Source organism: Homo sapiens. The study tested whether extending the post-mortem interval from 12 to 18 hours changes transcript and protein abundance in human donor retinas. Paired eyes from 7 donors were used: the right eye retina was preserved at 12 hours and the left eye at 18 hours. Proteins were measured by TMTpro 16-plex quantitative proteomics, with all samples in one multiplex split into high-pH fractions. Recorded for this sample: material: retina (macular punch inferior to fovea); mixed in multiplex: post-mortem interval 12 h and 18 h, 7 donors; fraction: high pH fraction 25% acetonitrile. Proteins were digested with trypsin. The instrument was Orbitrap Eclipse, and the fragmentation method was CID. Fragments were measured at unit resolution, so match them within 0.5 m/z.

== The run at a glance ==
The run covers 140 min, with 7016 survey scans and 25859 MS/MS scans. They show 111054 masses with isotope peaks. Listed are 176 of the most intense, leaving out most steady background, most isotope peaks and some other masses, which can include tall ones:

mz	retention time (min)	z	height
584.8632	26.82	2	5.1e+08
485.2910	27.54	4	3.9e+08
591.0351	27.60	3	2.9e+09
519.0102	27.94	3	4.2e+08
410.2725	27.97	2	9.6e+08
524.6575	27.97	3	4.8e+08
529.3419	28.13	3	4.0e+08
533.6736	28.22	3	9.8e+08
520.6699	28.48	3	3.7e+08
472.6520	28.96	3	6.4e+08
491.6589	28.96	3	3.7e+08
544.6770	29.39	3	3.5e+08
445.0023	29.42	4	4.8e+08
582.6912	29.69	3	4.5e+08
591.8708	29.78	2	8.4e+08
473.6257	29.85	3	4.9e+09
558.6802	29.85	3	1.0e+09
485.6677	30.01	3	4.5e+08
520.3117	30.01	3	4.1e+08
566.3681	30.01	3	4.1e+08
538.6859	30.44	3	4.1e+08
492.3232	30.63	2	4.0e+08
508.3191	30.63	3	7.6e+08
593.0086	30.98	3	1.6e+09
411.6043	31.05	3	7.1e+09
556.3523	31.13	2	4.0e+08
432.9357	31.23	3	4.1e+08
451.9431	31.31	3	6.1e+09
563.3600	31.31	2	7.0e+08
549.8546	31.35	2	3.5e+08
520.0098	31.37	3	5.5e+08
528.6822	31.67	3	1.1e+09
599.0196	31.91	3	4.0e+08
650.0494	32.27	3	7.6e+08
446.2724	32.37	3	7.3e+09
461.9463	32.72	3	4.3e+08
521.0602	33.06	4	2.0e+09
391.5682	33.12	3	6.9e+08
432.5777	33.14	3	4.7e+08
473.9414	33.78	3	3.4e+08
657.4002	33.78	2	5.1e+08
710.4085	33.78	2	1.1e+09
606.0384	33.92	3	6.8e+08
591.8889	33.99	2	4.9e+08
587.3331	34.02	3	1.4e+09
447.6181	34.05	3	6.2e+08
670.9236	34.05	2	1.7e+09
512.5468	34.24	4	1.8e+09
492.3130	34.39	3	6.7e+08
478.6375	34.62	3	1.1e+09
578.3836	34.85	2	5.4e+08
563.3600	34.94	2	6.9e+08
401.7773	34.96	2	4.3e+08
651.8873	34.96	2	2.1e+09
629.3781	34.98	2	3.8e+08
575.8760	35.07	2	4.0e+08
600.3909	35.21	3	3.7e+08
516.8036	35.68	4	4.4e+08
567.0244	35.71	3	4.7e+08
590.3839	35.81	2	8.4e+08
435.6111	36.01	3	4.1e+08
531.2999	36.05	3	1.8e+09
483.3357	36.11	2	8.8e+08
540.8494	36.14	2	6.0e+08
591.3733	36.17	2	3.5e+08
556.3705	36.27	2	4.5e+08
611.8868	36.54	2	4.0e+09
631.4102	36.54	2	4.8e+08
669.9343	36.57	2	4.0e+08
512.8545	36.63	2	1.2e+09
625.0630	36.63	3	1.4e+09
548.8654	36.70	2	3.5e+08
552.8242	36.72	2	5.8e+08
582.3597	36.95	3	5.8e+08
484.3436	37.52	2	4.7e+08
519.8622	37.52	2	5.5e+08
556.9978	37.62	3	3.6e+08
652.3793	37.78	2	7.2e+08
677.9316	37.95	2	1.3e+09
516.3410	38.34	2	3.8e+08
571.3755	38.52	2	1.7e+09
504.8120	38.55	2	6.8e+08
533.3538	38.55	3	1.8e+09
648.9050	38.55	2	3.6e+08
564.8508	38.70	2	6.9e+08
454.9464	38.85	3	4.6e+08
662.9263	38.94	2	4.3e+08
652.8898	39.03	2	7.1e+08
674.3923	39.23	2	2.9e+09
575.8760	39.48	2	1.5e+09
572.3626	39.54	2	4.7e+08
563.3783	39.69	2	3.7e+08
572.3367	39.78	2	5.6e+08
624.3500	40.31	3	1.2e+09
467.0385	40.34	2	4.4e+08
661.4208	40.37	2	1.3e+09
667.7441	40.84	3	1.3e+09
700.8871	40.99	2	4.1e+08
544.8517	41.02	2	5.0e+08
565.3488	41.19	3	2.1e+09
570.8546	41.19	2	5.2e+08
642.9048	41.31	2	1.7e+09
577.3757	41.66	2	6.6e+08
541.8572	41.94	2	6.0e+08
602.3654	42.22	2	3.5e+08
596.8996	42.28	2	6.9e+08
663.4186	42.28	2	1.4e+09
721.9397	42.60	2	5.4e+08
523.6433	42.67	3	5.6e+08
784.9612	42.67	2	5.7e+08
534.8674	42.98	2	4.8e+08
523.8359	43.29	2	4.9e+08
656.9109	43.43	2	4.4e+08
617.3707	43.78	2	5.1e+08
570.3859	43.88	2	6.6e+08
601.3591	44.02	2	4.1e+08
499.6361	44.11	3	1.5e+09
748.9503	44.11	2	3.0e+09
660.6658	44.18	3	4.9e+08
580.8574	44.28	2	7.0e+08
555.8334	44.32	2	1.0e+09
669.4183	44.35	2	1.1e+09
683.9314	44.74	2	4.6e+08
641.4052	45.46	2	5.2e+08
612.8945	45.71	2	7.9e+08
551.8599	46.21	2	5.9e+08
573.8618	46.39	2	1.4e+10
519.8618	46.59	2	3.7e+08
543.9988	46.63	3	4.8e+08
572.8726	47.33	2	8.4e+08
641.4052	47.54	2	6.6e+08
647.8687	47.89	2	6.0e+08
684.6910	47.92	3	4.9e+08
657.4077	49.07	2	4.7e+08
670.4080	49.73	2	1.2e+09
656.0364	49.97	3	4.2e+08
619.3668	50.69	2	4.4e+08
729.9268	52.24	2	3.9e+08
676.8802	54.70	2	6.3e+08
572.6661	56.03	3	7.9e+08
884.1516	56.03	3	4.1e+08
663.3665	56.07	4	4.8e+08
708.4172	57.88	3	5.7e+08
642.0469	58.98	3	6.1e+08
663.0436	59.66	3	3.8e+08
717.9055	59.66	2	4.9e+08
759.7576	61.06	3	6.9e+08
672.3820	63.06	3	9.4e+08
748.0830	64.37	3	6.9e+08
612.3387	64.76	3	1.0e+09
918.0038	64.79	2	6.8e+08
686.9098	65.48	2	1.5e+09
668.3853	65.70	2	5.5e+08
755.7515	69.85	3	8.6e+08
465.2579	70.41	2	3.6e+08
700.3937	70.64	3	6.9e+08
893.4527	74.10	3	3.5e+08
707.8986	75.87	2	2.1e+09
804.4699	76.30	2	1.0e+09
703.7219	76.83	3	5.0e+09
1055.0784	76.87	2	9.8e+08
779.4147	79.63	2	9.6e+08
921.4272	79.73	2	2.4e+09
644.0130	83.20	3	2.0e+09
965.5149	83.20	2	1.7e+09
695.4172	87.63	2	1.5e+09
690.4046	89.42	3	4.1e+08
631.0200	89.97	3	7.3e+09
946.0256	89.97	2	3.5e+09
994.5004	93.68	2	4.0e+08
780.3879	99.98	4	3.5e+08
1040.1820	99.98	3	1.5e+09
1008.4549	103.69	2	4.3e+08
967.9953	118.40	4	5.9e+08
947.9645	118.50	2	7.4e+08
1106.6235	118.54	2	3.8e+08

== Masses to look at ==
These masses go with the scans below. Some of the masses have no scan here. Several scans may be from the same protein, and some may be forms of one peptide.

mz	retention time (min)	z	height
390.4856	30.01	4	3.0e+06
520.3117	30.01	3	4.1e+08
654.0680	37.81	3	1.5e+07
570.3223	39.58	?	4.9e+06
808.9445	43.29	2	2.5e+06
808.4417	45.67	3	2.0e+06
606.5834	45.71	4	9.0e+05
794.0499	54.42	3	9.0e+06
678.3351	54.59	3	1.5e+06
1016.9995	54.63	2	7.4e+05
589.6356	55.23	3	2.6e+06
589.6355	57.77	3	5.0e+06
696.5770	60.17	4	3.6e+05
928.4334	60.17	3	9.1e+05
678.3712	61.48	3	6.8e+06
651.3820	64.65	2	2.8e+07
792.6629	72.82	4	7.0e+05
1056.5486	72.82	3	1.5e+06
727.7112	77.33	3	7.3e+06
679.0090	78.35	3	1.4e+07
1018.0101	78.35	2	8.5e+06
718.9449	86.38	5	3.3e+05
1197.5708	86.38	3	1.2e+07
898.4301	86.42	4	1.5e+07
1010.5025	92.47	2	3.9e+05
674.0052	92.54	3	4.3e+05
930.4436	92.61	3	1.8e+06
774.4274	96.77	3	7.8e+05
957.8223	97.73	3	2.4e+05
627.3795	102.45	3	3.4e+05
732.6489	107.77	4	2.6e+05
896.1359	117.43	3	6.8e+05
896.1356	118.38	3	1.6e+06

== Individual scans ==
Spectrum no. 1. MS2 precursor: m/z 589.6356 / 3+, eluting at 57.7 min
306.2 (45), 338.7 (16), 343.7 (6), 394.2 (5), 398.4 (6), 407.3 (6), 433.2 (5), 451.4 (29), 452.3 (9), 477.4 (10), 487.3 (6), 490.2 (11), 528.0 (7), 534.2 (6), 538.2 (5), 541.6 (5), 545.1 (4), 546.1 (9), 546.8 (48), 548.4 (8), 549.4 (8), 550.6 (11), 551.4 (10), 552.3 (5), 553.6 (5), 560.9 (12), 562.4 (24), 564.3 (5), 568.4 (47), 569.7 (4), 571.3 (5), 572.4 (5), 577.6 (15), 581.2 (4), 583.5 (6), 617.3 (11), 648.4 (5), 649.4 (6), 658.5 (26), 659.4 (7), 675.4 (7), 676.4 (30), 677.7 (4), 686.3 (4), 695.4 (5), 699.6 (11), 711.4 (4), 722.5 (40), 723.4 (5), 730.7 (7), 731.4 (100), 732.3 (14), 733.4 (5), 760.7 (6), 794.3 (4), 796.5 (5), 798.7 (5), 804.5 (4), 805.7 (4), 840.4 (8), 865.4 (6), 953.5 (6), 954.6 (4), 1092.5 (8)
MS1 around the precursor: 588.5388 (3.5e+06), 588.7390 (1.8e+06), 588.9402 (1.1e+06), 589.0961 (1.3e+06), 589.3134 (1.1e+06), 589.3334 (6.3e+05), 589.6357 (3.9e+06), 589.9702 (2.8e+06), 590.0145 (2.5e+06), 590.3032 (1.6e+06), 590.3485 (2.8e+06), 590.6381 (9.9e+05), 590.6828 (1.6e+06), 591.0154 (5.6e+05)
Peak labels: y2 (306.2), y4 (534.2), y6 (794.3), y7 (865.4), y7++ (433.2), y11++ (675.4), b2 (549.4), b3 (686.3), b6++ (487.3), b7++ (560.9), b8++ (617.3), b10++ (731.4), b10-H2O++ (722.5), a3 (658.5)
Proposed sequence: (tmtpro)-IMHTDAM(ox)IIDMR (confidence 99%)
Protein: Retinol-binding protein 3 (RBP3, P10745)

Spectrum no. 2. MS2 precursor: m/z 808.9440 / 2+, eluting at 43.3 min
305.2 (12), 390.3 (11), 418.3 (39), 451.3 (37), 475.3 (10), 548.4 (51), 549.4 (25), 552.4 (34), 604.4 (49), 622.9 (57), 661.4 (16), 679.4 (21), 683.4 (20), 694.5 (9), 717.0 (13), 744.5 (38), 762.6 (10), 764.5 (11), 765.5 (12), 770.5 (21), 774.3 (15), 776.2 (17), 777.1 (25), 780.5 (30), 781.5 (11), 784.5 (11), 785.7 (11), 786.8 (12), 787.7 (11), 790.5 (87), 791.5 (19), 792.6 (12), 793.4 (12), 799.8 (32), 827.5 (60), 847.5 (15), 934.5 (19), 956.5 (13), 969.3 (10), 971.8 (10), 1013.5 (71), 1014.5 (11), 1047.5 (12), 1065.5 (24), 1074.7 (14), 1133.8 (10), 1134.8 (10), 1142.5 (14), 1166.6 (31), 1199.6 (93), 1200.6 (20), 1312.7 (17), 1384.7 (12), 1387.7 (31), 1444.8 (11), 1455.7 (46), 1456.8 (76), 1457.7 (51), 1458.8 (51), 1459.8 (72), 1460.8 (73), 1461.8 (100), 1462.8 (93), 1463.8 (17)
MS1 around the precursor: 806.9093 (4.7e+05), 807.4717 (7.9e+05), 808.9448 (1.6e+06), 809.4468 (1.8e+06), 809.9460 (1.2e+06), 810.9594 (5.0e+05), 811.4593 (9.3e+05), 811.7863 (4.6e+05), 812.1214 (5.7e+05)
Peak labels: y1 (451.3), y2 (552.4), y3 (683.4), y4 (770.5), y5 (827.5), y6 (956.5), y7 (1013.5), y8 (1142.5), y9 (1199.6), b1 (418.3), b2 (475.3), b3 (604.4), b4 (661.4), b5 (790.5), b6 (847.5), b7 (934.5), b8 (1065.5), b9 (1166.6), b8-H2O (1047.5), a1 (390.3), precursor-H2O++ (799.8), b5 iso1 (791.5), y7 iso1 (1014.5), y9 iso1 (1200.6)
Proposed sequence: (tmtpro)-LGEGEGSMTK(tmtpro) (confidence 99%)
Protein: Sorting nexin-6 (SNX6, Q9UNH7) (or a close relative)

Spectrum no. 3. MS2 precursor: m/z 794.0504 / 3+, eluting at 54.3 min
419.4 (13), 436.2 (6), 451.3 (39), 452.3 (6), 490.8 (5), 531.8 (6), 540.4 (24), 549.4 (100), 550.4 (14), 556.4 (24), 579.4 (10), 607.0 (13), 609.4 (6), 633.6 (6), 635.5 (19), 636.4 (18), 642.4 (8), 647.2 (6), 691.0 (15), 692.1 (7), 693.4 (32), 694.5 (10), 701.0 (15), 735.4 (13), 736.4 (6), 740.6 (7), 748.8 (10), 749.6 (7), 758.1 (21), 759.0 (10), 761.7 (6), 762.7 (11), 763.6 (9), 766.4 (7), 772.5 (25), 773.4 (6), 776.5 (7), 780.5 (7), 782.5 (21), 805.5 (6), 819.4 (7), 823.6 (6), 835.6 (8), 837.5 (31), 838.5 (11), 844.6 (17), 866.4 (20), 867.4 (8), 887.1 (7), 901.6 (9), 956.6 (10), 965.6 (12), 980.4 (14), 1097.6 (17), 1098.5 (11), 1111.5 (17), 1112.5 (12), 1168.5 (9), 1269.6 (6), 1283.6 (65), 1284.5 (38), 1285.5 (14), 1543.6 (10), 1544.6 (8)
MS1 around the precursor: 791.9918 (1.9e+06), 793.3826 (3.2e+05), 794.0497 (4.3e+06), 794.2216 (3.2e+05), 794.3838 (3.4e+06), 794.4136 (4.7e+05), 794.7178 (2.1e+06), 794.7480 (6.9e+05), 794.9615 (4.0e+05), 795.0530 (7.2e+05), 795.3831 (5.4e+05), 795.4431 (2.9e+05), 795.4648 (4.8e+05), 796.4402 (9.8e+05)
Peak labels: y1 (451.3), y2 (579.4), y3 (636.4), y4 (693.4), y5 (780.5), y6 (837.5), y6++ (419.4), y8 (1097.6), y8++ (549.4), y9++ (607.0), y10 (1269.6), y10++ (635.5), y11++ (701.0), y12++ (758.1), y13++ (823.6), b1 (436.2), b6 (735.4), b7 (866.4), b8 (980.4), b8++ (490.8), b9 (1111.5), b9++ (556.4), b10 (1168.5), b11 (1283.6), b11++ (642.4), b12++ (691.0), b13 (1543.6), b13++ (772.5), b15++ (844.6), b17++ (901.6), b18++ (965.6), y6-H2O (819.4), b15-H2O++ (835.6), b18-H2O++ (956.6), y1 iso1 (452.3), y4 iso1 (694.5), b6 iso1 (736.4), b7 iso1 (867.4), y8 iso1 (1098.5), b9 iso1 (1112.5), b11 iso1 (1284.5), b13 iso1 (1544.6)
Proposed sequence: (tmtpro)-MGGGGAMNMGDPYGSGGQK(tmtpro) (confidence 99%)
Protein: Splicing factor, proline- and glutamine-rich (SFPQ, P23246)

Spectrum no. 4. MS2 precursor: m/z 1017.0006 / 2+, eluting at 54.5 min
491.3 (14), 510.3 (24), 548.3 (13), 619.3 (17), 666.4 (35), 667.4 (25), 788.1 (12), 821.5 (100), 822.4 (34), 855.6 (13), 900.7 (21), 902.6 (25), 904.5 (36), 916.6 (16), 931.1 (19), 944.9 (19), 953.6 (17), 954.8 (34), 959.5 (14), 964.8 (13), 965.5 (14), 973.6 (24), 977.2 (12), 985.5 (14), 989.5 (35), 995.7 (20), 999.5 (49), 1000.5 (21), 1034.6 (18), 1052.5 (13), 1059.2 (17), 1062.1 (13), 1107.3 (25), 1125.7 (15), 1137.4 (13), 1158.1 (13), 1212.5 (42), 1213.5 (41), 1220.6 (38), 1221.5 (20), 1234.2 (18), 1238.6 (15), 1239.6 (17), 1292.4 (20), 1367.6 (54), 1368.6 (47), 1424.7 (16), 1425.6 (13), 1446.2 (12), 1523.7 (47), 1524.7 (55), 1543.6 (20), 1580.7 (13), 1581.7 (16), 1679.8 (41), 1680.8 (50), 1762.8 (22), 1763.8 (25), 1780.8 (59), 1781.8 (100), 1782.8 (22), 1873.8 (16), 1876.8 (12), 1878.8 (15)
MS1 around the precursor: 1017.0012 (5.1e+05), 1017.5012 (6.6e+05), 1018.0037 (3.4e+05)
Peak labels: y5 (510.3), y7 (666.4), y12 (1212.5), b2 (491.3), b3 (548.3), b4 (619.3), b8 (965.5), b9 (1052.5), b10 (1238.6), b11 (1367.6), b12 (1424.7), b13 (1523.7), b14 (1580.7), b15 (1679.8), b16 (1780.8), b10-H2O (1220.6), b16-H2O (1762.8), b6 or y17++ (821.5), b10-H2O iso1 (1221.5), b11 iso1 (1368.6), b12 iso1 (1425.6), b14 iso1 (1581.7), b15 iso1 (1680.8), b16-H2O iso1 (1763.8)
Proposed sequence: (tmtpro)-SVGASDGSSWEGVGVTPH (confidence 99%)
Protein: Retinol-binding protein 3 (RBP3, P10745)

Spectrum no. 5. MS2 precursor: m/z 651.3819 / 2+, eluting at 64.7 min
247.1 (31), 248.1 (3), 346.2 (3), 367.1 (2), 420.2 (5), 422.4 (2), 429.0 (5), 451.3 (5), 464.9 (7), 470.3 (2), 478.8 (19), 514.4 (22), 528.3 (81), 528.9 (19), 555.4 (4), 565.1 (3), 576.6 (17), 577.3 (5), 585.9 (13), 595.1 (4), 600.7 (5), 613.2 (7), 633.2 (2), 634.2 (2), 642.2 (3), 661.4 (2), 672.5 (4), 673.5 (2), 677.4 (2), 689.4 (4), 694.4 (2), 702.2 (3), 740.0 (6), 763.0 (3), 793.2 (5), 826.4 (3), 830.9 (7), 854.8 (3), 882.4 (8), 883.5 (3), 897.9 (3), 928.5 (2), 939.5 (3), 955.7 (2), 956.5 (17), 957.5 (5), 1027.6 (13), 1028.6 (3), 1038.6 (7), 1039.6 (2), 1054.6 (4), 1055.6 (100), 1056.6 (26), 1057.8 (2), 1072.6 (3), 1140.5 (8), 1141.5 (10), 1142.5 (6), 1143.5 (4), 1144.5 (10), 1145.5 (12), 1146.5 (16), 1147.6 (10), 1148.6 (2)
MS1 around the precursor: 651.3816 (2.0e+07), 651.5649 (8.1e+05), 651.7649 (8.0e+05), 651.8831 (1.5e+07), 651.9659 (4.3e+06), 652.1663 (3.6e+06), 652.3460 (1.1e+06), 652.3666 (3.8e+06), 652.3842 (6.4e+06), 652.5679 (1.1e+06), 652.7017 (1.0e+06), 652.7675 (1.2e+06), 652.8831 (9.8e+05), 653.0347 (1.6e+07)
Peak labels: y2 (247.1), y3 (346.2), y6 (613.2), y8 (882.4), b1 (420.2), b3 (689.4), b6 (956.5), b6++ (478.8), b7 (1055.6), b7++ (528.3), b3-NH3 (672.5), b5-NH3 (826.4), b6-NH3 (939.5), b7-NH3 (1038.6), a3 (661.4), a7 (1027.6), b3-NH3 iso1 (673.5), y8 iso1 (883.5), b6 iso1 (957.5), b7-NH3 iso1 (1039.6), b7 iso1 (1056.6)
Proposed sequence: (tmtpro)-DRIPGIVPM (confidence 99%)
Protein: Retinol-binding protein 3 (RBP3, P10745)

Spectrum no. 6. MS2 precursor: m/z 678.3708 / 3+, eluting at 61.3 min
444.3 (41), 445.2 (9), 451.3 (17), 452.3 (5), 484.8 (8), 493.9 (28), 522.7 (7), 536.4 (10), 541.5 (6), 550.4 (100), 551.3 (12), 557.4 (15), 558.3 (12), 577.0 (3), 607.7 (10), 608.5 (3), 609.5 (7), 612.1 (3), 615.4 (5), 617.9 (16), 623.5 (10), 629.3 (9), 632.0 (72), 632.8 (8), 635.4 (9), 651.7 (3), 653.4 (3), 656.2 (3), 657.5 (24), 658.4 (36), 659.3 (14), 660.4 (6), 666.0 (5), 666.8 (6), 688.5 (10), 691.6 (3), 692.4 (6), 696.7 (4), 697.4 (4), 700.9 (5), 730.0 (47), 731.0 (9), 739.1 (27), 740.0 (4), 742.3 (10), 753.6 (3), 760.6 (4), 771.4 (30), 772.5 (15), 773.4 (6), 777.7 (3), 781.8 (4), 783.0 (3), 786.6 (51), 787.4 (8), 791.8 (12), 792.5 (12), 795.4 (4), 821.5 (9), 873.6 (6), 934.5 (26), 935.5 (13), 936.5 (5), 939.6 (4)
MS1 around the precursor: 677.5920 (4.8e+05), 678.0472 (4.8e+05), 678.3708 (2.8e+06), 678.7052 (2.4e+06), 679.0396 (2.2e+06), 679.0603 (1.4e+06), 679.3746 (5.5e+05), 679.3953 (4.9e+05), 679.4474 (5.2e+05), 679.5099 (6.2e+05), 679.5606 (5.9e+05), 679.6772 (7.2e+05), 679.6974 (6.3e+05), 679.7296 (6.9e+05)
Peak labels: y4 (444.3), y5 (557.4), y6 (658.4), y7 (771.4), y8 (934.5), b6++ (493.9), b7++ (550.4), b9++ (688.5), b10++ (739.1), b11++ (795.4), b10-H2O++ (730.0), b11-H2O++ (786.6), y11++ or b8++ (632.0), y4 iso1 (445.2), y6 iso1 (659.3), y7 iso1 (772.5), y8 iso1 (935.5)
Proposed sequence: (tmtpro)-HVDDTNLYLTIPTAR (confidence 99%)
Protein: Retinol-binding protein 3 (RBP3, P10745)

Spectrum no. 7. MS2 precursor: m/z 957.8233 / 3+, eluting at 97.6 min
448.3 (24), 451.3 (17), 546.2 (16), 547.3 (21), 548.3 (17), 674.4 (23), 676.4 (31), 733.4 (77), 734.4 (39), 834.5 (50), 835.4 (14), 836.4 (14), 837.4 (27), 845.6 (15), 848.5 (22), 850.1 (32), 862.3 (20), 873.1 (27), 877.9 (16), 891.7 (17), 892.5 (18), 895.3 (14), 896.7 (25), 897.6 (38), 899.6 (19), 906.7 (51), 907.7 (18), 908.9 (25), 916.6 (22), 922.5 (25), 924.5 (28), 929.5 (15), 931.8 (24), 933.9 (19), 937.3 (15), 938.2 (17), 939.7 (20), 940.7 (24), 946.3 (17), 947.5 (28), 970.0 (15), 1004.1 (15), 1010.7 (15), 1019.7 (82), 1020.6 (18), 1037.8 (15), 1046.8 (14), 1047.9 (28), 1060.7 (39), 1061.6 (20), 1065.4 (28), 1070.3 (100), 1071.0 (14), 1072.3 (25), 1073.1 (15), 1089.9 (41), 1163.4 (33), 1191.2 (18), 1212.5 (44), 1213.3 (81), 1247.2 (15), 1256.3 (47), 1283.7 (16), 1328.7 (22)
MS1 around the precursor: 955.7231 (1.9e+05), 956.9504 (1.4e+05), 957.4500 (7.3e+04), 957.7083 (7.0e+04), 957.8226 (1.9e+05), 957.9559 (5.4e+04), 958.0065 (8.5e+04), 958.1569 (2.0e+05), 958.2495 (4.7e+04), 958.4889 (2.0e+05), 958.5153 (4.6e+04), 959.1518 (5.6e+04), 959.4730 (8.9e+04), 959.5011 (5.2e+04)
Peak labels: y3 (448.3), y4 (547.3), y5 (676.4), y6 (733.4), y7 (834.5), y8 (947.5), y9 (1060.7), b2 (546.2), b3 (674.4), b4 (837.4), b8 (1283.7), b12++ (850.1), b13++ (906.7), b15++ (1019.7), b16++ (1070.3), b19++ (1212.5), b20++ (1256.3), y8-H2O (929.5), b13-H2O++ (897.6), b15-H2O++ (1010.7), b17-H2O++ (1089.9), b18++ or y20++ (1163.4), y6 iso1 (734.4), y7 iso1 (835.4), y9 iso1 (1061.6)
Proposed sequence: (tmtpro)-QIQYLDSMNGEDLLLTGEVSWR (confidence 99%)
Protein: Ubiquinol-cytochrome c reductase complex assembly factor 1 (UQCC1, Q9NVA1)

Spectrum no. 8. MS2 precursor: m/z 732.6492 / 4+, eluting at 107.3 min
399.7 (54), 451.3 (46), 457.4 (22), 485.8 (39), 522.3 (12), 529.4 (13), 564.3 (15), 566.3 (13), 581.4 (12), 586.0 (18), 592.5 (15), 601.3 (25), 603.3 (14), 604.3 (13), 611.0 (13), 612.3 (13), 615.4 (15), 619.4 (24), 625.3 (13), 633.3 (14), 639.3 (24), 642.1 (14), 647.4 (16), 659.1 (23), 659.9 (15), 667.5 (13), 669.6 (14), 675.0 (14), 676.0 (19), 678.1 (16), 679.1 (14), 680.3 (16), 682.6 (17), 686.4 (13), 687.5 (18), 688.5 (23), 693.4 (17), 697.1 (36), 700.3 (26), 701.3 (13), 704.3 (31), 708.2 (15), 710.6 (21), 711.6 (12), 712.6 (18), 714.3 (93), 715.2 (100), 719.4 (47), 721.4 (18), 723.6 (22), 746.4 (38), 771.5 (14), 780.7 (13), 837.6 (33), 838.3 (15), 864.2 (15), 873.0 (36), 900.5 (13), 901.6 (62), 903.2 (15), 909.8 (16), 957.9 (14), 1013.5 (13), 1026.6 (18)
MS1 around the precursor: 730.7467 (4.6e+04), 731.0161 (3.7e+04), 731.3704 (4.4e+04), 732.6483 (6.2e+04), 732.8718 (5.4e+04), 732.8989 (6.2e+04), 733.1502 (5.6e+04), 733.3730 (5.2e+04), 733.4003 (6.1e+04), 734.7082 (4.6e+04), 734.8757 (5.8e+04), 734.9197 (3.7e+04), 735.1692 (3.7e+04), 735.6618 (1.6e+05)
Peak labels: y1 (451.3), y2 (564.3), y4++ (399.7), y6++ (485.8), y12++ (837.6), y13++ (873.0), y14++ (901.6), b7 (700.3), b8 (771.5), b9 (900.5), b10 (1013.5), b12++ (592.5)
Proposed sequence: VTSEVALAEILGADLQM(ox)LSGDPHLK(tmtpro) (confidence 99%)
Protein: Retinol-binding protein 3 (RBP3, P10745)

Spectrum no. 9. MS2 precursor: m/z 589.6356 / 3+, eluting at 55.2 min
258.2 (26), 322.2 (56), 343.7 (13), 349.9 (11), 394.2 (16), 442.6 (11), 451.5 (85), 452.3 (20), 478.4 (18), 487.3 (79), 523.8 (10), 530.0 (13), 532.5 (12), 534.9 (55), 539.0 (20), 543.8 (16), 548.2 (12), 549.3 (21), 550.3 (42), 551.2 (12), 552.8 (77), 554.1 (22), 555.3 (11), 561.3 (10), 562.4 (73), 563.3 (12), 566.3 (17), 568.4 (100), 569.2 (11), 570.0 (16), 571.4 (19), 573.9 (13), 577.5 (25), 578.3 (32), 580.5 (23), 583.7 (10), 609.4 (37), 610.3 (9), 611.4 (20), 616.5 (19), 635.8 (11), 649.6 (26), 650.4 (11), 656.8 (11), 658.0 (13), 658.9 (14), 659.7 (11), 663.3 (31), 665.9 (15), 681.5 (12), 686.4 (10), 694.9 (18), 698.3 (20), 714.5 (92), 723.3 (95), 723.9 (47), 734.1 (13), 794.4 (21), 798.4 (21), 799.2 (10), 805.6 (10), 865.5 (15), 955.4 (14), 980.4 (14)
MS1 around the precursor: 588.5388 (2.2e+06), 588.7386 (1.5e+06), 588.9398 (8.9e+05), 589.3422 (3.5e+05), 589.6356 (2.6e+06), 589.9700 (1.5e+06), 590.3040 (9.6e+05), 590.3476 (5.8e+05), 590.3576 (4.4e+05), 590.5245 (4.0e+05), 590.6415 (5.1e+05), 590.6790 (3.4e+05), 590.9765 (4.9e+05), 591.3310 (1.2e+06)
The same precursor as scan 1, but 3 min earlier. A modification may sit on another residue here, which would move the fragments between the two sites. The peaks in common include scan 1's b2, b3, b6++, y6 and y7.
Peak labels: y2 (322.2), y4 (550.3), y5 (663.3), y6 (794.4), y7 (865.5), y8 (980.4), b2 (549.3), b3 (686.4), b3++ (343.7), b6++ (487.3), b7++ (552.8), b8++ (609.4), b9++ (665.9), b10++ (723.3), b6-H2O++ (478.4), b10-H2O++ (714.5), precursor-H2O+++ (583.7), y4 iso1 (551.2)
Proposed sequence: (tmtpro)-IMHTDAMIIDM(ox)R (confidence 99%)
Protein: Retinol-binding protein 3 (RBP3, P10745)

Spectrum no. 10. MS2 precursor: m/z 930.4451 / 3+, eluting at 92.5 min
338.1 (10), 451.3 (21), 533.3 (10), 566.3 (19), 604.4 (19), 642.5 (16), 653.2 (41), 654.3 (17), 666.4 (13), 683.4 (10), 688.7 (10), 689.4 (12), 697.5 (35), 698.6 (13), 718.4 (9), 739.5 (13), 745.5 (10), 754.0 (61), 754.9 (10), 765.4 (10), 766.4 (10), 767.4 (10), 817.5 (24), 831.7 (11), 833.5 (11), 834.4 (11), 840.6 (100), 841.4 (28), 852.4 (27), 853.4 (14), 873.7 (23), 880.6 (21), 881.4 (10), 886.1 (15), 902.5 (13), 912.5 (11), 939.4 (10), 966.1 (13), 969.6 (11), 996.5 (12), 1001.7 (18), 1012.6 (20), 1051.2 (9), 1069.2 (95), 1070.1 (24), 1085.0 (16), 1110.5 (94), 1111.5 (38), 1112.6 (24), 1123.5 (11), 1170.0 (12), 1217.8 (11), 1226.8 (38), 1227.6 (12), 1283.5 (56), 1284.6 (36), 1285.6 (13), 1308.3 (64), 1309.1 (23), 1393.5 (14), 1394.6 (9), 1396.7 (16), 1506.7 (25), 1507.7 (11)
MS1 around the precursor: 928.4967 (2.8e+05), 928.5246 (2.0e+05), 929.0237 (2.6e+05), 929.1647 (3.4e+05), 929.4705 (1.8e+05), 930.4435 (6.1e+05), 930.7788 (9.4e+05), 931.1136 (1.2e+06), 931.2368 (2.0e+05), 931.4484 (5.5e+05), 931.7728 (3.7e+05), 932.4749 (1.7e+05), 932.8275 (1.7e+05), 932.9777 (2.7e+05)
Peak labels: y2 (338.1), y3 (451.3), y4 (566.3), y5 (653.2), y6 (766.4), y9 (1123.5), y10 (1283.5), y10++ (642.5), y11 (1396.7), y13++ (840.6), y16++ (969.6), b5 (852.4), b6 (939.4), b7 (996.5), b8 (1110.5), b10++ (697.5), b11 (1506.7), b11++ (754.0), b15++ (1012.6), b16++ (1069.2), b18++ (1170.0), b19++ (1226.8), b20++ (1308.3), b19-H2O++ (1217.8), y5 iso1 (654.3), b5 iso1 (853.4), b8 iso1 (1111.5), y10 iso1 (1284.6), b11 iso1 (1507.7)
Proposed sequence: (tmtpro)-DGFDISGNPWIC(cam)DQNLSDLYR (confidence 99%)
Protein: Leucine-rich alpha-2-glycoprotein (LRG1, P02750)

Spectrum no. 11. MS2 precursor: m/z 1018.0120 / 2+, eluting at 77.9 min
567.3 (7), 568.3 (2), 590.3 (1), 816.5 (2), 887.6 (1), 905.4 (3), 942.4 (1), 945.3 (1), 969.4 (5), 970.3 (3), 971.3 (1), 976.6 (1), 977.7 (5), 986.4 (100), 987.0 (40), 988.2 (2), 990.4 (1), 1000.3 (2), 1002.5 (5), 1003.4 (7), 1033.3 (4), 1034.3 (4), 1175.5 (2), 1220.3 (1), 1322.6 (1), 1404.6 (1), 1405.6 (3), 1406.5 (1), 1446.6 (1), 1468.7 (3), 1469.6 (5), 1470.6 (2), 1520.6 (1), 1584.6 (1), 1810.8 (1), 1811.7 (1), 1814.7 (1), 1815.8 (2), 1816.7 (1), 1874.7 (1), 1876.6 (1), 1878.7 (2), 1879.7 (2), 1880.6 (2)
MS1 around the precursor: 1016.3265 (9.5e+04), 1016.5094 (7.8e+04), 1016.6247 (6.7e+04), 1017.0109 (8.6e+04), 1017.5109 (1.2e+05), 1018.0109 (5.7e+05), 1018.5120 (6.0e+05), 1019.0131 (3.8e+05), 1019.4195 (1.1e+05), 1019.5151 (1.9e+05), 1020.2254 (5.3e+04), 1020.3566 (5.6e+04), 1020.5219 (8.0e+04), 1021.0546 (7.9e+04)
Peak labels: y5 (590.3), y9 (1002.5), y13 (1468.7), b2 (567.3), b6 (1033.3), b2 iso1 (568.3)
Proposed sequence: (tmtpro)-FDM(ox)FGDGELLTQVSR (confidence 90%)
Protein: Retinol-binding protein 3 (RBP3, P10745)

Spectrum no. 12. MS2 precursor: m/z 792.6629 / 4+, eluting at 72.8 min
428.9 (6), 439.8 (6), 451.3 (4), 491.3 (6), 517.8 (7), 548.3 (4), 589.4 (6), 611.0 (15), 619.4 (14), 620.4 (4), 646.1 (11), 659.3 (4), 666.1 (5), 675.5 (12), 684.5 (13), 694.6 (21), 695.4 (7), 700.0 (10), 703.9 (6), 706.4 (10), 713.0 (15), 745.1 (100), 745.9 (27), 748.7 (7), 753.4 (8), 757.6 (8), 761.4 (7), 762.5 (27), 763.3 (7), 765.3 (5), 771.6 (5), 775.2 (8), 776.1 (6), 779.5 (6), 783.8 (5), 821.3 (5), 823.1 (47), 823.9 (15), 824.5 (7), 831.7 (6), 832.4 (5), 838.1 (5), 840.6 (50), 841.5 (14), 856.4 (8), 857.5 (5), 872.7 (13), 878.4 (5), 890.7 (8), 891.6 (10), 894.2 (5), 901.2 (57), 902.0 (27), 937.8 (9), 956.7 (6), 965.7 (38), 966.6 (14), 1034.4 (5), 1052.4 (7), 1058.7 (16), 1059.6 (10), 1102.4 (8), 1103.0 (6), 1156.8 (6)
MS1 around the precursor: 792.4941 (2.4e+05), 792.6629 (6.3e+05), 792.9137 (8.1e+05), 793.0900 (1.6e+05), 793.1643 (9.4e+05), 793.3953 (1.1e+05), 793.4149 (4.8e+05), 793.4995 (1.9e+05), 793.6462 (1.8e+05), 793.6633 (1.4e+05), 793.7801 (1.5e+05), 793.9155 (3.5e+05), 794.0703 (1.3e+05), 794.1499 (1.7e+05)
Compared with scan 4, the neutral mass is about 1134.64 Da heavier. Shared peaks include scan 4's b2, b3, b4 and b9.
Peak labels: y8 (856.4), y12++ (646.1), y13++ (694.6), y14++ (745.1), y16++ (823.1), y17++ (872.7), y18++ (901.2), y20++ (1058.7), y21++ (1102.4), b2 (491.3), b3 (548.3), b4 (619.4), b5 (706.4), b7 (878.4), b9 (1052.4), b11++ (684.5), b13++ (762.5), b15++ (840.6), b21++ (1156.8), y19++ or b8 (965.7), b4 iso1 (620.4), y8 iso1 (857.5)
Proposed sequence: (tmtpro)-SVGASDGSSWEGVGVTPHVVVPAEEALAR (confidence 99%)
Protein: Retinol-binding protein 3 (RBP3, P10745)

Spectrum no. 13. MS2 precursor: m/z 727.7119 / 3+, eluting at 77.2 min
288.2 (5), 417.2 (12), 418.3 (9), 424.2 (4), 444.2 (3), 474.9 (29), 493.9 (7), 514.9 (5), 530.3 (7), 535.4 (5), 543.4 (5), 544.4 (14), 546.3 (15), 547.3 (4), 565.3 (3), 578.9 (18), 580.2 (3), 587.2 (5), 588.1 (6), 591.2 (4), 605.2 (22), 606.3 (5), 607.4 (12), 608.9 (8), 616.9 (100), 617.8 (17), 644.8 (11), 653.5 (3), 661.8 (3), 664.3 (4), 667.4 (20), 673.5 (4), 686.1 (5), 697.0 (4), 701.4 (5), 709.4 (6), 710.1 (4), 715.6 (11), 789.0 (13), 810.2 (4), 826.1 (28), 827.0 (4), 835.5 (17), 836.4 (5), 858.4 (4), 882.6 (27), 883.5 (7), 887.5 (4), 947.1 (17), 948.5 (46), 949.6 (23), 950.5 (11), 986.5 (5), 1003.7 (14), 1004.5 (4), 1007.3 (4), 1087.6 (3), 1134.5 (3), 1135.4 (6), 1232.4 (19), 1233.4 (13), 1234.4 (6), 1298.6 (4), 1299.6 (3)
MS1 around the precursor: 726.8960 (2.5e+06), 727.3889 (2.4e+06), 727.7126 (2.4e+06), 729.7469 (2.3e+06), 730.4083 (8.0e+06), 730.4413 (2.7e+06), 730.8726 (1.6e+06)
Peak labels: y5 (605.2), y9 (1007.3), b4 (701.4), b6 (887.5), b7 (986.5), b8 (1087.6), b8++ (544.4), b11++ (644.8), b13++ (789.0), y5-H2O (587.2), b9-H2O++ (578.9), b10-H2O++ (607.4), y5 iso1 (606.3)
Proposed sequence: (tmtpro)-ALVIGEVTSGGC(cam)QPPQTY (confidence 90%)
Protein: Retinol-binding protein 3 (RBP3, P10745)

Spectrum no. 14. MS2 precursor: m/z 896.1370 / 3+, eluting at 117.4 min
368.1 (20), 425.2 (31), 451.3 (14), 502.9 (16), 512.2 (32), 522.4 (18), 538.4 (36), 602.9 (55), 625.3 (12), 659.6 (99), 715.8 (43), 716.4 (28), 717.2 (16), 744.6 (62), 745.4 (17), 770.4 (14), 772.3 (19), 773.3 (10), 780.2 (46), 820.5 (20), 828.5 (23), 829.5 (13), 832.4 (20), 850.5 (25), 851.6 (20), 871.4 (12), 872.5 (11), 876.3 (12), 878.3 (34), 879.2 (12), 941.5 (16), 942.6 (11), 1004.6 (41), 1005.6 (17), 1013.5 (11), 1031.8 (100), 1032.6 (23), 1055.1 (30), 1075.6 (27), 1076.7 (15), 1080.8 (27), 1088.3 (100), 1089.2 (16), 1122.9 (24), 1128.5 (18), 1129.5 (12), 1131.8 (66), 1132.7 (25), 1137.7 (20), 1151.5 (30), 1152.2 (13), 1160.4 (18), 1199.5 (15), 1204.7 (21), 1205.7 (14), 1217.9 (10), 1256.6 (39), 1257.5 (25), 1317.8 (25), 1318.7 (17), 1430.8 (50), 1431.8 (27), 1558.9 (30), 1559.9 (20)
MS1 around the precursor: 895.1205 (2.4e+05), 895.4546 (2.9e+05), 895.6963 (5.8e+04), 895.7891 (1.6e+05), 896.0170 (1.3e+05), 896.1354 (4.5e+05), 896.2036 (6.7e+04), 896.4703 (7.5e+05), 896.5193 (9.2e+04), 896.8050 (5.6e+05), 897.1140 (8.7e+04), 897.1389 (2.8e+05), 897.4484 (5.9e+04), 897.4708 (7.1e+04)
Peak labels: y3 (368.1), y4 (425.2), y5 (512.2), y6 (625.3), y7 (772.3), y9 (1013.5), y10 (1128.5), y11 (1199.5), y12 (1256.6), b5 (820.5), b7 (1004.6), b7++ (502.9), b8 (1075.6), b8++ (538.4), b9 (1204.7), b9++ (602.9), b10 (1317.8), b10++ (659.6), b11 (1430.8), b11++ (715.8), b12++ (744.6), b13 (1558.9), b13++ (780.2), b17++ (1031.8), b18++ (1088.3), b19++ (1131.8), b20++ (1160.4), b21++ (1217.9), b14-H2O++ (828.5), y7 iso1 (773.3), b7 iso1 (1005.6), b8 iso1 (1076.7), y10 iso1 (1129.5), b9 iso1 (1205.7), y12 iso1 (1257.5), b10 iso1 (1318.7), b11 iso1 (1431.8), b13 iso1 (1559.9)
Proposed sequence: (tmtpro)-VTSEVALAEILGADLQM(ox)LSGDPH (confidence 99%)
Protein: Retinol-binding protein 3 (RBP3, P10745)

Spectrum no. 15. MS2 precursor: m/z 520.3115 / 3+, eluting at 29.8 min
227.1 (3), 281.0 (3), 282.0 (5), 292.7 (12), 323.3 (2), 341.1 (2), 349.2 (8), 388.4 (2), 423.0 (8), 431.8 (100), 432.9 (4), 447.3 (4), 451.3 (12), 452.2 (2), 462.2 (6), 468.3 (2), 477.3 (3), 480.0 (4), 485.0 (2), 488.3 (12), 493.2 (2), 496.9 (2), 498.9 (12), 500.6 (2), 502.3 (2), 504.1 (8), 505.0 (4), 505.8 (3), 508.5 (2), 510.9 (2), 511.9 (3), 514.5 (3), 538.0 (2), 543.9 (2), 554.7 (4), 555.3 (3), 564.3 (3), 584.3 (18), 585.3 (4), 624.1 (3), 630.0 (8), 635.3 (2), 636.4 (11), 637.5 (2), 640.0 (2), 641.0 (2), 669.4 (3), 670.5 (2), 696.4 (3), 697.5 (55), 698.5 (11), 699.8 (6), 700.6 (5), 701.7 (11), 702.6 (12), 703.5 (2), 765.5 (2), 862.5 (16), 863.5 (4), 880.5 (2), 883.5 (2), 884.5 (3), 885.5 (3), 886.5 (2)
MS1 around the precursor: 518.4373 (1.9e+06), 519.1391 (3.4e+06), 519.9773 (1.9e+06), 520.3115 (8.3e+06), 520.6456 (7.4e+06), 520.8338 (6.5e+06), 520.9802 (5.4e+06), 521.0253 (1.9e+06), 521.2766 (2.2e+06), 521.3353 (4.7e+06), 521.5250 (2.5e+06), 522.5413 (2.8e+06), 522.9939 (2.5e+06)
Peak labels: y1 (451.3), y3 (636.4), y4 (765.5), y5 (862.5), y5++ (431.8), y6++ (488.3), b2 (447.3), b3 (584.3), b3++ (292.7), b4 (697.5), b4++ (349.2), y1 iso1 (452.2), b3 iso1 (585.3), y3 iso1 (637.5), b4 iso1 (698.5), y5 iso1 (863.5)
Proposed sequence: (tmtpro)-AAHIPENAK(tmtpro) (confidence 99%)
Protein: Retinol-binding protein 3 (RBP3, P10745)

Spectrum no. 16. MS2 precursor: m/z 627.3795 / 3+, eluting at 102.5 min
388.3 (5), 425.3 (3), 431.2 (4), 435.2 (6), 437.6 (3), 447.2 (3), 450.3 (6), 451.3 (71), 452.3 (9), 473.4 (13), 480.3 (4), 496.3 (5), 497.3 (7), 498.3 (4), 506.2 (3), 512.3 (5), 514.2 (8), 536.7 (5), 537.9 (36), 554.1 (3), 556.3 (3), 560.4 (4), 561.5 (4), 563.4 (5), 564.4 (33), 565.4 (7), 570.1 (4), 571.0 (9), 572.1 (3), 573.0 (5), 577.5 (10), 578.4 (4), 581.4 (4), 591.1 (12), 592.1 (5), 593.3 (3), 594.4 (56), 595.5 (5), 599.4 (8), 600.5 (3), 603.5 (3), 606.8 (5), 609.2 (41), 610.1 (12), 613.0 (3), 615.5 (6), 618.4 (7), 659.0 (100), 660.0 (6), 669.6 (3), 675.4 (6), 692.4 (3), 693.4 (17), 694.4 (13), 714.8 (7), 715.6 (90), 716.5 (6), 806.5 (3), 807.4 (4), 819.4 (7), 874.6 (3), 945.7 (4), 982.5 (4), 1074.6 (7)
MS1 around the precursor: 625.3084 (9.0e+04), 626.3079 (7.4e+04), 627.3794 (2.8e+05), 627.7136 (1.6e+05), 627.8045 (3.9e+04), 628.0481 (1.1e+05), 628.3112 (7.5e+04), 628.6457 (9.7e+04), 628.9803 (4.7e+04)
Peak labels: y1 (451.3), y2 (564.4), y3 (693.4), y4 (806.5), y7++ (560.4), b5 (874.6), b6 (945.7), b6++ (473.4), b7 (1074.6), b7++ (537.9), b8++ (594.4), b9++ (659.0), b10++ (715.6), y3-H2O (675.4), y1 iso1 (452.3), y2 iso1 (565.4)
Proposed sequence: (tmtpro)-N(deam)LVELAELELK(tmtpro) (confidence 90%)
Protein: Sorting nexin-6 (SNX6, Q9UNH7)

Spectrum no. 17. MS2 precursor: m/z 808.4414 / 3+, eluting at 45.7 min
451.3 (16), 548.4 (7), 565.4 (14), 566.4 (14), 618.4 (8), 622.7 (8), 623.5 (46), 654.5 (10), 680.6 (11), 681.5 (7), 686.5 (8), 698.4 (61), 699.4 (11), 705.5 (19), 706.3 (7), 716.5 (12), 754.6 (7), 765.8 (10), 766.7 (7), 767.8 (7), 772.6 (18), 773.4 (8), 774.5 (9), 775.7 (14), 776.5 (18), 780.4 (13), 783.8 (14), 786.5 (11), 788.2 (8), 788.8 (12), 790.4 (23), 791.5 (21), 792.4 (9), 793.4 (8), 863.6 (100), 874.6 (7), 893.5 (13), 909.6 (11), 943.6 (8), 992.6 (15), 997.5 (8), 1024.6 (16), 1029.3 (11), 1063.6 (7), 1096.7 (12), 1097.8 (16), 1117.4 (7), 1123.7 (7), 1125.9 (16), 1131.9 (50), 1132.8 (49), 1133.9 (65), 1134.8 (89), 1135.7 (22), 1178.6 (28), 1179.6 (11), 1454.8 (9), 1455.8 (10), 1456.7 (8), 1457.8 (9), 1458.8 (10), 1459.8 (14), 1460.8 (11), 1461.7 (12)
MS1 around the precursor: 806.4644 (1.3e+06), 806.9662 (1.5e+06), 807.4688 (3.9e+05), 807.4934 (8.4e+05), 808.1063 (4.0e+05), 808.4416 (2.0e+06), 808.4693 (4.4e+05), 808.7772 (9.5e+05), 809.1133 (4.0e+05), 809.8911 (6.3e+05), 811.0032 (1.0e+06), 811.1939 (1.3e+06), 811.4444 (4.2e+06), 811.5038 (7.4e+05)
Peak labels: y1 (451.3), y3 (698.4), y5++ (623.5), y7++ (716.5), y11++ (909.6), y13++ (1024.6), b6 (893.5), b7 (992.6), b8 (1063.6), b9 (1178.6), b11++ (863.6), b12++ (943.6), b5-H2O (776.5), y3 iso1 (699.4), b9 iso1 (1179.6)
Proposed sequence: (tmtpro)-ATEGMVVADK(tmtpro)N(deam)C(cam)SK(tmtpro) (confidence 99%)
Protein: Proteasome subunit beta type-7 (PSMB7, Q99436)

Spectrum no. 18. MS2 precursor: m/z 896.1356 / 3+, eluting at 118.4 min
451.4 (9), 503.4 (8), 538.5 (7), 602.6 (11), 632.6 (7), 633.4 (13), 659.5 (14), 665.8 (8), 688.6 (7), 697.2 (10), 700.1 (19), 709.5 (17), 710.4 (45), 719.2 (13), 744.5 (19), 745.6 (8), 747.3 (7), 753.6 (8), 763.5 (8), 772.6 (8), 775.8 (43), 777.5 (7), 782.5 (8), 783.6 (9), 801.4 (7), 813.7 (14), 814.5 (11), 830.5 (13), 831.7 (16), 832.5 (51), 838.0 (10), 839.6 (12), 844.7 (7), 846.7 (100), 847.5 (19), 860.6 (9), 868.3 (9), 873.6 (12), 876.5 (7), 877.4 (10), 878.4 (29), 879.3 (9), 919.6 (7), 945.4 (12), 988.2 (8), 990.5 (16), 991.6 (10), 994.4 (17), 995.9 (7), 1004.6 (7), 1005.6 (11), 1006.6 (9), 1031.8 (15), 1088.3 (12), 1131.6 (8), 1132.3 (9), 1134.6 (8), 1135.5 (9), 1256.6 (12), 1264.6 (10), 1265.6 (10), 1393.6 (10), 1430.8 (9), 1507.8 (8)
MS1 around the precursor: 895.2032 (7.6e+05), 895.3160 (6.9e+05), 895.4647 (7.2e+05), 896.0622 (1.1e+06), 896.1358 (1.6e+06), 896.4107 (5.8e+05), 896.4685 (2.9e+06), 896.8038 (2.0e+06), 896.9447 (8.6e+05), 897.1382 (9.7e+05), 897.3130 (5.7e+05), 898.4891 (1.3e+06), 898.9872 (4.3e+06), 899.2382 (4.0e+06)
The same precursor as scan 14. The peaks in common include that scan's b7, b8++, b11, b12++, b17++, b18++, b19++ and y12.
Peak labels: y12 (1256.6), b7 (1004.6), b8++ (538.5), b11 (1430.8), b12++ (744.5), b17++ (1031.8), b18++ (1088.3), b19++ (1131.6), b6-H2O (873.6)
Proposed sequence: (tmtpro)-VTSEVALAEILGADLQM(ox)LSGDPH (confidence 60%); other (confidence 40%)
Protein: Retinol-binding protein 3 (RBP3, P10745), if the peptide is right

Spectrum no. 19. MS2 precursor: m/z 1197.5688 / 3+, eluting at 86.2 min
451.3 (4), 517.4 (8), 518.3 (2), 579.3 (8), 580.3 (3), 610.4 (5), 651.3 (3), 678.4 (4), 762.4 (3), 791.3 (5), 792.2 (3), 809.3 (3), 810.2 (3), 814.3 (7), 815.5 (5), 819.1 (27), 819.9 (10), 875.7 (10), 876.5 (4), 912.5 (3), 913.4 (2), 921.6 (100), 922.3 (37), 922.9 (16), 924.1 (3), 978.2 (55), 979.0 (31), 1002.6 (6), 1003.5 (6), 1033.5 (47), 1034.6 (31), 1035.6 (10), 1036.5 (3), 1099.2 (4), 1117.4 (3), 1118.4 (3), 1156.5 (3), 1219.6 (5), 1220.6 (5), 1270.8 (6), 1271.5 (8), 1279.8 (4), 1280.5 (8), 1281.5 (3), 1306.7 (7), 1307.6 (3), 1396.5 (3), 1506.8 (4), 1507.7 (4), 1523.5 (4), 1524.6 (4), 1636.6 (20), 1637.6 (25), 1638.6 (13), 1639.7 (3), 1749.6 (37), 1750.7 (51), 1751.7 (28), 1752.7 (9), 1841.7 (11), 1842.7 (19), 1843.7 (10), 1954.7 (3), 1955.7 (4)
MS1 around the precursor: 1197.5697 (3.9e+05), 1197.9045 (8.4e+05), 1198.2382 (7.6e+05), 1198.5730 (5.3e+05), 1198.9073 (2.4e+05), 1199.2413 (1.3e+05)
Peak labels: y1 (451.3), y2 (579.3), y3 (678.4), y6 (1033.5), y6++ (517.4), y7 (1219.6), y7++ (610.4), y8 (1306.7), y12 (1841.7), y12++ (921.6), y13 (1954.7), y13++ (978.2), y16++ (1156.5), b3 (651.3), b4 (814.3), b7 (1117.4), b8 (1280.5), b10 (1523.5), b11 (1636.6), b11++ (819.1), b12 (1749.6), b12++ (875.7), y12-H2O++ (912.5), y2 iso1 (580.3), b8 iso1 (1281.5), y8 iso1 (1307.6), b10 iso1 (1524.6), b11 iso1 (1637.6)
Proposed sequence: (tmtpro)-SQMYSTDYDQILPDC(cam)YSWPEEVQK(tmtpro) (confidence 99%)
Protein: NADP-dependent malic enzyme (ME1, P48163)

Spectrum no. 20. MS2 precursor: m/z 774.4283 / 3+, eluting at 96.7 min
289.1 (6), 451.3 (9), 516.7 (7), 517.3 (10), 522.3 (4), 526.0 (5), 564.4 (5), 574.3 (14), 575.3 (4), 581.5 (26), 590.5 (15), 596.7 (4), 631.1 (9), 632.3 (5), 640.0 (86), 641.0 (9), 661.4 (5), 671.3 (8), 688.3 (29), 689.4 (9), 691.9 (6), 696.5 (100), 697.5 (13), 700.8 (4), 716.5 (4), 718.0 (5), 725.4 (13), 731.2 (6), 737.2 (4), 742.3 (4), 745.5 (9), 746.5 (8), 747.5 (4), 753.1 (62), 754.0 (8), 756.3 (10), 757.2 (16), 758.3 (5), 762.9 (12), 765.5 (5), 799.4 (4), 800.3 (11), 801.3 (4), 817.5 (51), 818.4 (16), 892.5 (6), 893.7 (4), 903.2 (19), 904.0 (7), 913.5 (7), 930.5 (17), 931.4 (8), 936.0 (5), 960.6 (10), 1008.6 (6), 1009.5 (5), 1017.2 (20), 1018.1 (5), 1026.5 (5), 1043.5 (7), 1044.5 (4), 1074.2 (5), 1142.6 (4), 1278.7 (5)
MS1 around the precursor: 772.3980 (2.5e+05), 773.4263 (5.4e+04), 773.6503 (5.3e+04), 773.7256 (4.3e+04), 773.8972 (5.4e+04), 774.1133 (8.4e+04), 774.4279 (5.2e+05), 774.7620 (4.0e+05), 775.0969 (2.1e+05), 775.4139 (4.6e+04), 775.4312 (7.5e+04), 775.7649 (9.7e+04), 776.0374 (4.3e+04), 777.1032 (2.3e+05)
Peak labels: y2 (289.1), y4 (517.3), y5 (574.3), y6 (688.3), y8 (930.5), y9 (1043.5), y9++ (522.3), y10 (1142.6), b4 (745.5), b5 (892.5), b8++ (590.5), b9 (1278.7), b9++ (640.0), b10++ (696.5), b11++ (753.1), b15++ (960.6), b16++ (1017.2), b17++ (1074.2), y6-NH3 (671.3), y7-H2O (799.4), y7-NH3 (800.3), y8-NH3 (913.5), y9-NH3 (1026.5), b9-H2O++ (631.1), b12++ or y7 (817.5), b14++ or y16++ (903.2), y5 iso1 (575.3), y6 iso1 (689.4), y7-NH3 iso1 (801.3), b5 iso1 (893.7), y8 iso1 (931.4), y9 iso1 (1044.5)
Proposed sequence: (tmtpro)-IVEVFGTEVLLENGDINR (confidence 99%)
Protein: Dephospho-CoA kinase domain-containing protein (DCAKD, Q8WVC6)

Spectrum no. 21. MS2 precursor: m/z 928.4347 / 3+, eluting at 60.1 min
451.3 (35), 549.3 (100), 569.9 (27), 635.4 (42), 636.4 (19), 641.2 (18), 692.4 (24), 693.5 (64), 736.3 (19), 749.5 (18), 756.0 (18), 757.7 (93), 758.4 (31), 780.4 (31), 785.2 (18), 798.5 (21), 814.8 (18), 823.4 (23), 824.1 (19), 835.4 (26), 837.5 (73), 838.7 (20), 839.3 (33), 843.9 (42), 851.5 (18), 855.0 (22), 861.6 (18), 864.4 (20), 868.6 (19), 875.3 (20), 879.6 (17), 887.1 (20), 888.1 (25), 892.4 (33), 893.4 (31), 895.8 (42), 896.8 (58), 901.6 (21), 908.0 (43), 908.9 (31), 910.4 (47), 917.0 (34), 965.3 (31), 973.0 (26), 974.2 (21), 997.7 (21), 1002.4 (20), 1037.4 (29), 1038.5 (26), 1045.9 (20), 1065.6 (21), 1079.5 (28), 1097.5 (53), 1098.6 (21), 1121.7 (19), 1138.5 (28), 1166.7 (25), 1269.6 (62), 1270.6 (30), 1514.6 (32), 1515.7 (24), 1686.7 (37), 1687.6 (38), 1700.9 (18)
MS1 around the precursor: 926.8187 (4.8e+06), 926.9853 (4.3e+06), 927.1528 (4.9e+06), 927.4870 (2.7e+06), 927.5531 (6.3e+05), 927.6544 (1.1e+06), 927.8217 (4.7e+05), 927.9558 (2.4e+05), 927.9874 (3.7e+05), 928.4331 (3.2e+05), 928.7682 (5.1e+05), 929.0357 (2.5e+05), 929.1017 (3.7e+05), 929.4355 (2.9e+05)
Against scan 3, this peptide measures about 403.15 Da heavier. Shared peaks include that scan's y1, y3, y4, y5, y6, y8, y8++ and y13++. Shifted by that mass, divided by the ion's charge: that scan's b1 to 839.3 (b4 here), b6 to 1138.5 (b9 here), b8++ to 692.4 (b11++ here), b11 to 1686.7 (b14 here), b11++ to 843.9 (b14++ here).
Peak labels: y1 (451.3), y3 (636.4), y4 (693.5), y5 (780.4), y6 (837.5), y8 (1097.5), y8++ (549.3), y13++ (823.4), y18++ (973.0), b4 (839.3), b9 (1138.5), b9++ (569.9), b11++ (692.4), b14 (1686.7), b14++ (843.9), b15++ (892.4), b17++ (1002.4), b18++ (1045.9), y8-H2O (1079.5), b19-H2O++ (1065.6), b10++ or y10++ (635.4), b12++ or y12++ (757.7), b18-NH3++ or b18-H2O++ (1037.4), y10 or b10 (1269.6), b12 or y12 (1514.6), y6 iso1 (838.7), y8 iso1 (1098.6), b14 iso1 (1687.6)
Proposed sequence: (tmtpro)-DMR(cit)MGGGGAMNMGDPYGSGGQK(tmtpro) (confidence 85%); other (confidence 15%)
Protein: Splicing factor, proline- and glutamine-rich (SFPQ, P23246)

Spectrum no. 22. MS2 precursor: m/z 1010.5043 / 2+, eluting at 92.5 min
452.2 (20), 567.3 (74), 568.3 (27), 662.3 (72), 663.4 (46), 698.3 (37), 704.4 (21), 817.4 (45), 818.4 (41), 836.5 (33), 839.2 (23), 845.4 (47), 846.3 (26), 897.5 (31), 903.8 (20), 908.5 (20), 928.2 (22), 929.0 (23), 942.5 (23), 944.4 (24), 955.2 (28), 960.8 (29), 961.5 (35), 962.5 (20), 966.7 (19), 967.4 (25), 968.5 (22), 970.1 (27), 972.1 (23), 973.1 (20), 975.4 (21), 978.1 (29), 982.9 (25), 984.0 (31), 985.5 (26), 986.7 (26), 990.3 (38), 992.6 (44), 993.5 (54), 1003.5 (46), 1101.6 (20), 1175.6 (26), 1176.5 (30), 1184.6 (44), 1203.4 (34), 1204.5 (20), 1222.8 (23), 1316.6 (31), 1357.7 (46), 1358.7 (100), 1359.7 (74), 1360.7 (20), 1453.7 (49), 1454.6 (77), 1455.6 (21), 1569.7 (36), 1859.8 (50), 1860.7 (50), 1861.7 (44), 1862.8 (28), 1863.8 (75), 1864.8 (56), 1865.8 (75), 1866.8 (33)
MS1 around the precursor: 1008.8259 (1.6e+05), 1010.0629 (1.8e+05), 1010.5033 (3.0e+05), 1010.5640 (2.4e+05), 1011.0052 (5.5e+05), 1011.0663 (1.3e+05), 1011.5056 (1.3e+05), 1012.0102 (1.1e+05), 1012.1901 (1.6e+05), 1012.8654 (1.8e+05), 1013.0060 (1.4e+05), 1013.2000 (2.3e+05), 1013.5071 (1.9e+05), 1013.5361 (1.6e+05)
Peak labels: y6 (704.4), y7 (817.4), y9 (1003.5), y11 (1175.6), y12++ (662.3), y13 (1453.7), b1 (452.2), b2 (567.3), b3 (698.3), b4 (845.4), b8 (1203.4), b9 (1316.6), y9-H2O (985.5), b2 iso1 (568.3), b4 iso1 (846.3), b8 iso1 (1204.5)
Proposed sequence: (tmtpro)-FDMFGDGELLTQ(deam)VSR (confidence 95%)
Protein: Retinol-binding protein 3 (RBP3, P10745)

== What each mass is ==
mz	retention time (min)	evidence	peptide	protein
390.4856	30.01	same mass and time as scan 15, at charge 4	(tmtpro)-AAHIPENAK(tmtpro)	RBP3
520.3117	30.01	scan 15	(tmtpro)-AAHIPENAK(tmtpro)	RBP3
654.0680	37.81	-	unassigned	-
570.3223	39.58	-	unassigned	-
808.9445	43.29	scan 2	(tmtpro)-LGEGEGSMTK(tmtpro)	SNX6 (or a close relative)
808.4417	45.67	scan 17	(tmtpro)-ATEGMVVADK(tmtpro)N(deam)C(cam)SK(tmtpro)	PSMB7
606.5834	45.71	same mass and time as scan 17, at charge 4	(tmtpro)-ATEGMVVADK(tmtpro)N(deam)C(cam)SK(tmtpro)	PSMB7
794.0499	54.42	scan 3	(tmtpro)-MGGGGAMNMGDPYGSGGQK(tmtpro)	SFPQ
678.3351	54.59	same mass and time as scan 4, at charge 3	(tmtpro)-SVGASDGSSWEGVGVTPH	RBP3
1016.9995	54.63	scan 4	(tmtpro)-SVGASDGSSWEGVGVTPH	RBP3
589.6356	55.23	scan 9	(tmtpro)-IMHTDAMIIDM(ox)R	RBP3
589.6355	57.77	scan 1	(tmtpro)-IMHTDAM(ox)IIDMR	RBP3
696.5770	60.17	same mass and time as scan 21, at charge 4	(tmtpro)-DMR(cit)MGGGGAMNMGDPYGSGGQK(tmtpro)	SFPQ
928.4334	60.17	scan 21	(tmtpro)-DMR(cit)MGGGGAMNMGDPYGSGGQK(tmtpro)	SFPQ
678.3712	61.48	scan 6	(tmtpro)-HVDDTNLYLTIPTAR	RBP3
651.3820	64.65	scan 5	(tmtpro)-DRIPGIVPM	RBP3
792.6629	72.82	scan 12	(tmtpro)-SVGASDGSSWEGVGVTPHVVVPAEEALAR	RBP3
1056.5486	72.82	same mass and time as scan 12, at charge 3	(tmtpro)-SVGASDGSSWEGVGVTPHVVVPAEEALAR	RBP3
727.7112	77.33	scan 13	(tmtpro)-ALVIGEVTSGGC(cam)QPPQTY	RBP3
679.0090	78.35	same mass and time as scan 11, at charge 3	(tmtpro)-FDM(ox)FGDGELLTQVSR	RBP3
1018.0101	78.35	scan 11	(tmtpro)-FDM(ox)FGDGELLTQVSR	RBP3
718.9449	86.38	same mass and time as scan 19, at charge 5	(tmtpro)-SQMYSTDYDQILPDC(cam)YSWPEEVQK(tmtpro)	ME1
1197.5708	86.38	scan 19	(tmtpro)-SQMYSTDYDQILPDC(cam)YSWPEEVQK(tmtpro)	ME1
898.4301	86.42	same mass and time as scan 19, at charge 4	(tmtpro)-SQMYSTDYDQILPDC(cam)YSWPEEVQK(tmtpro)	ME1
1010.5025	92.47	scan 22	(tmtpro)-FDMFGDGELLTQ(deam)VSR	RBP3
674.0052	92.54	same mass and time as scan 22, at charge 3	(tmtpro)-FDMFGDGELLTQ(deam)VSR	RBP3
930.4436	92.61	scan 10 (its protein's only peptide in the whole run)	(tmtpro)-DGFDISGNPWIC(cam)DQNLSDLYR	LRG1 (rests on one peptide)
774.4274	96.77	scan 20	(tmtpro)-IVEVFGTEVLLENGDINR	DCAKD
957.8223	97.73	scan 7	(tmtpro)-QIQYLDSMNGEDLLLTGEVSWR	UQCC1
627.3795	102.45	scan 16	(tmtpro)-N(deam)LVELAELELK(tmtpro)	SNX6
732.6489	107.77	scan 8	VTSEVALAEILGADLQM(ox)LSGDPHLK(tmtpro)	RBP3
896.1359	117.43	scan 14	(tmtpro)-VTSEVALAEILGADLQM(ox)LSGDPH	RBP3
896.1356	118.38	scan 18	(tmtpro)-VTSEVALAEILGADLQM(ox)LSGDPH (uncertain)	RBP3, if the peptide is right

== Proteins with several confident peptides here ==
- Scans 1, 4, 5, 6, 8, 9, 11, 12, 13, 14, 15 and 22: 10 peptides of Retinol-binding protein 3 (RBP3, P10745). These scans cover residues 975-1017, 1047-1061, 1071-1082 and 1164-1225 of its 1247 residues. Scan 18 may belong here too.
- Scans 2 and 16: 2 peptides of Sorting nexin-6 (SNX6, Q9UNH7). These scans cover residues 110-119 and 376-386 of its 406 residues. 1 of the peptides could also come from a close relative.
- Scans 3 and 21: 2 peptides of Splicing factor, proline- and glutamine-rich (SFPQ, P23246). These scans cover residues 609-630 of its 707 residues.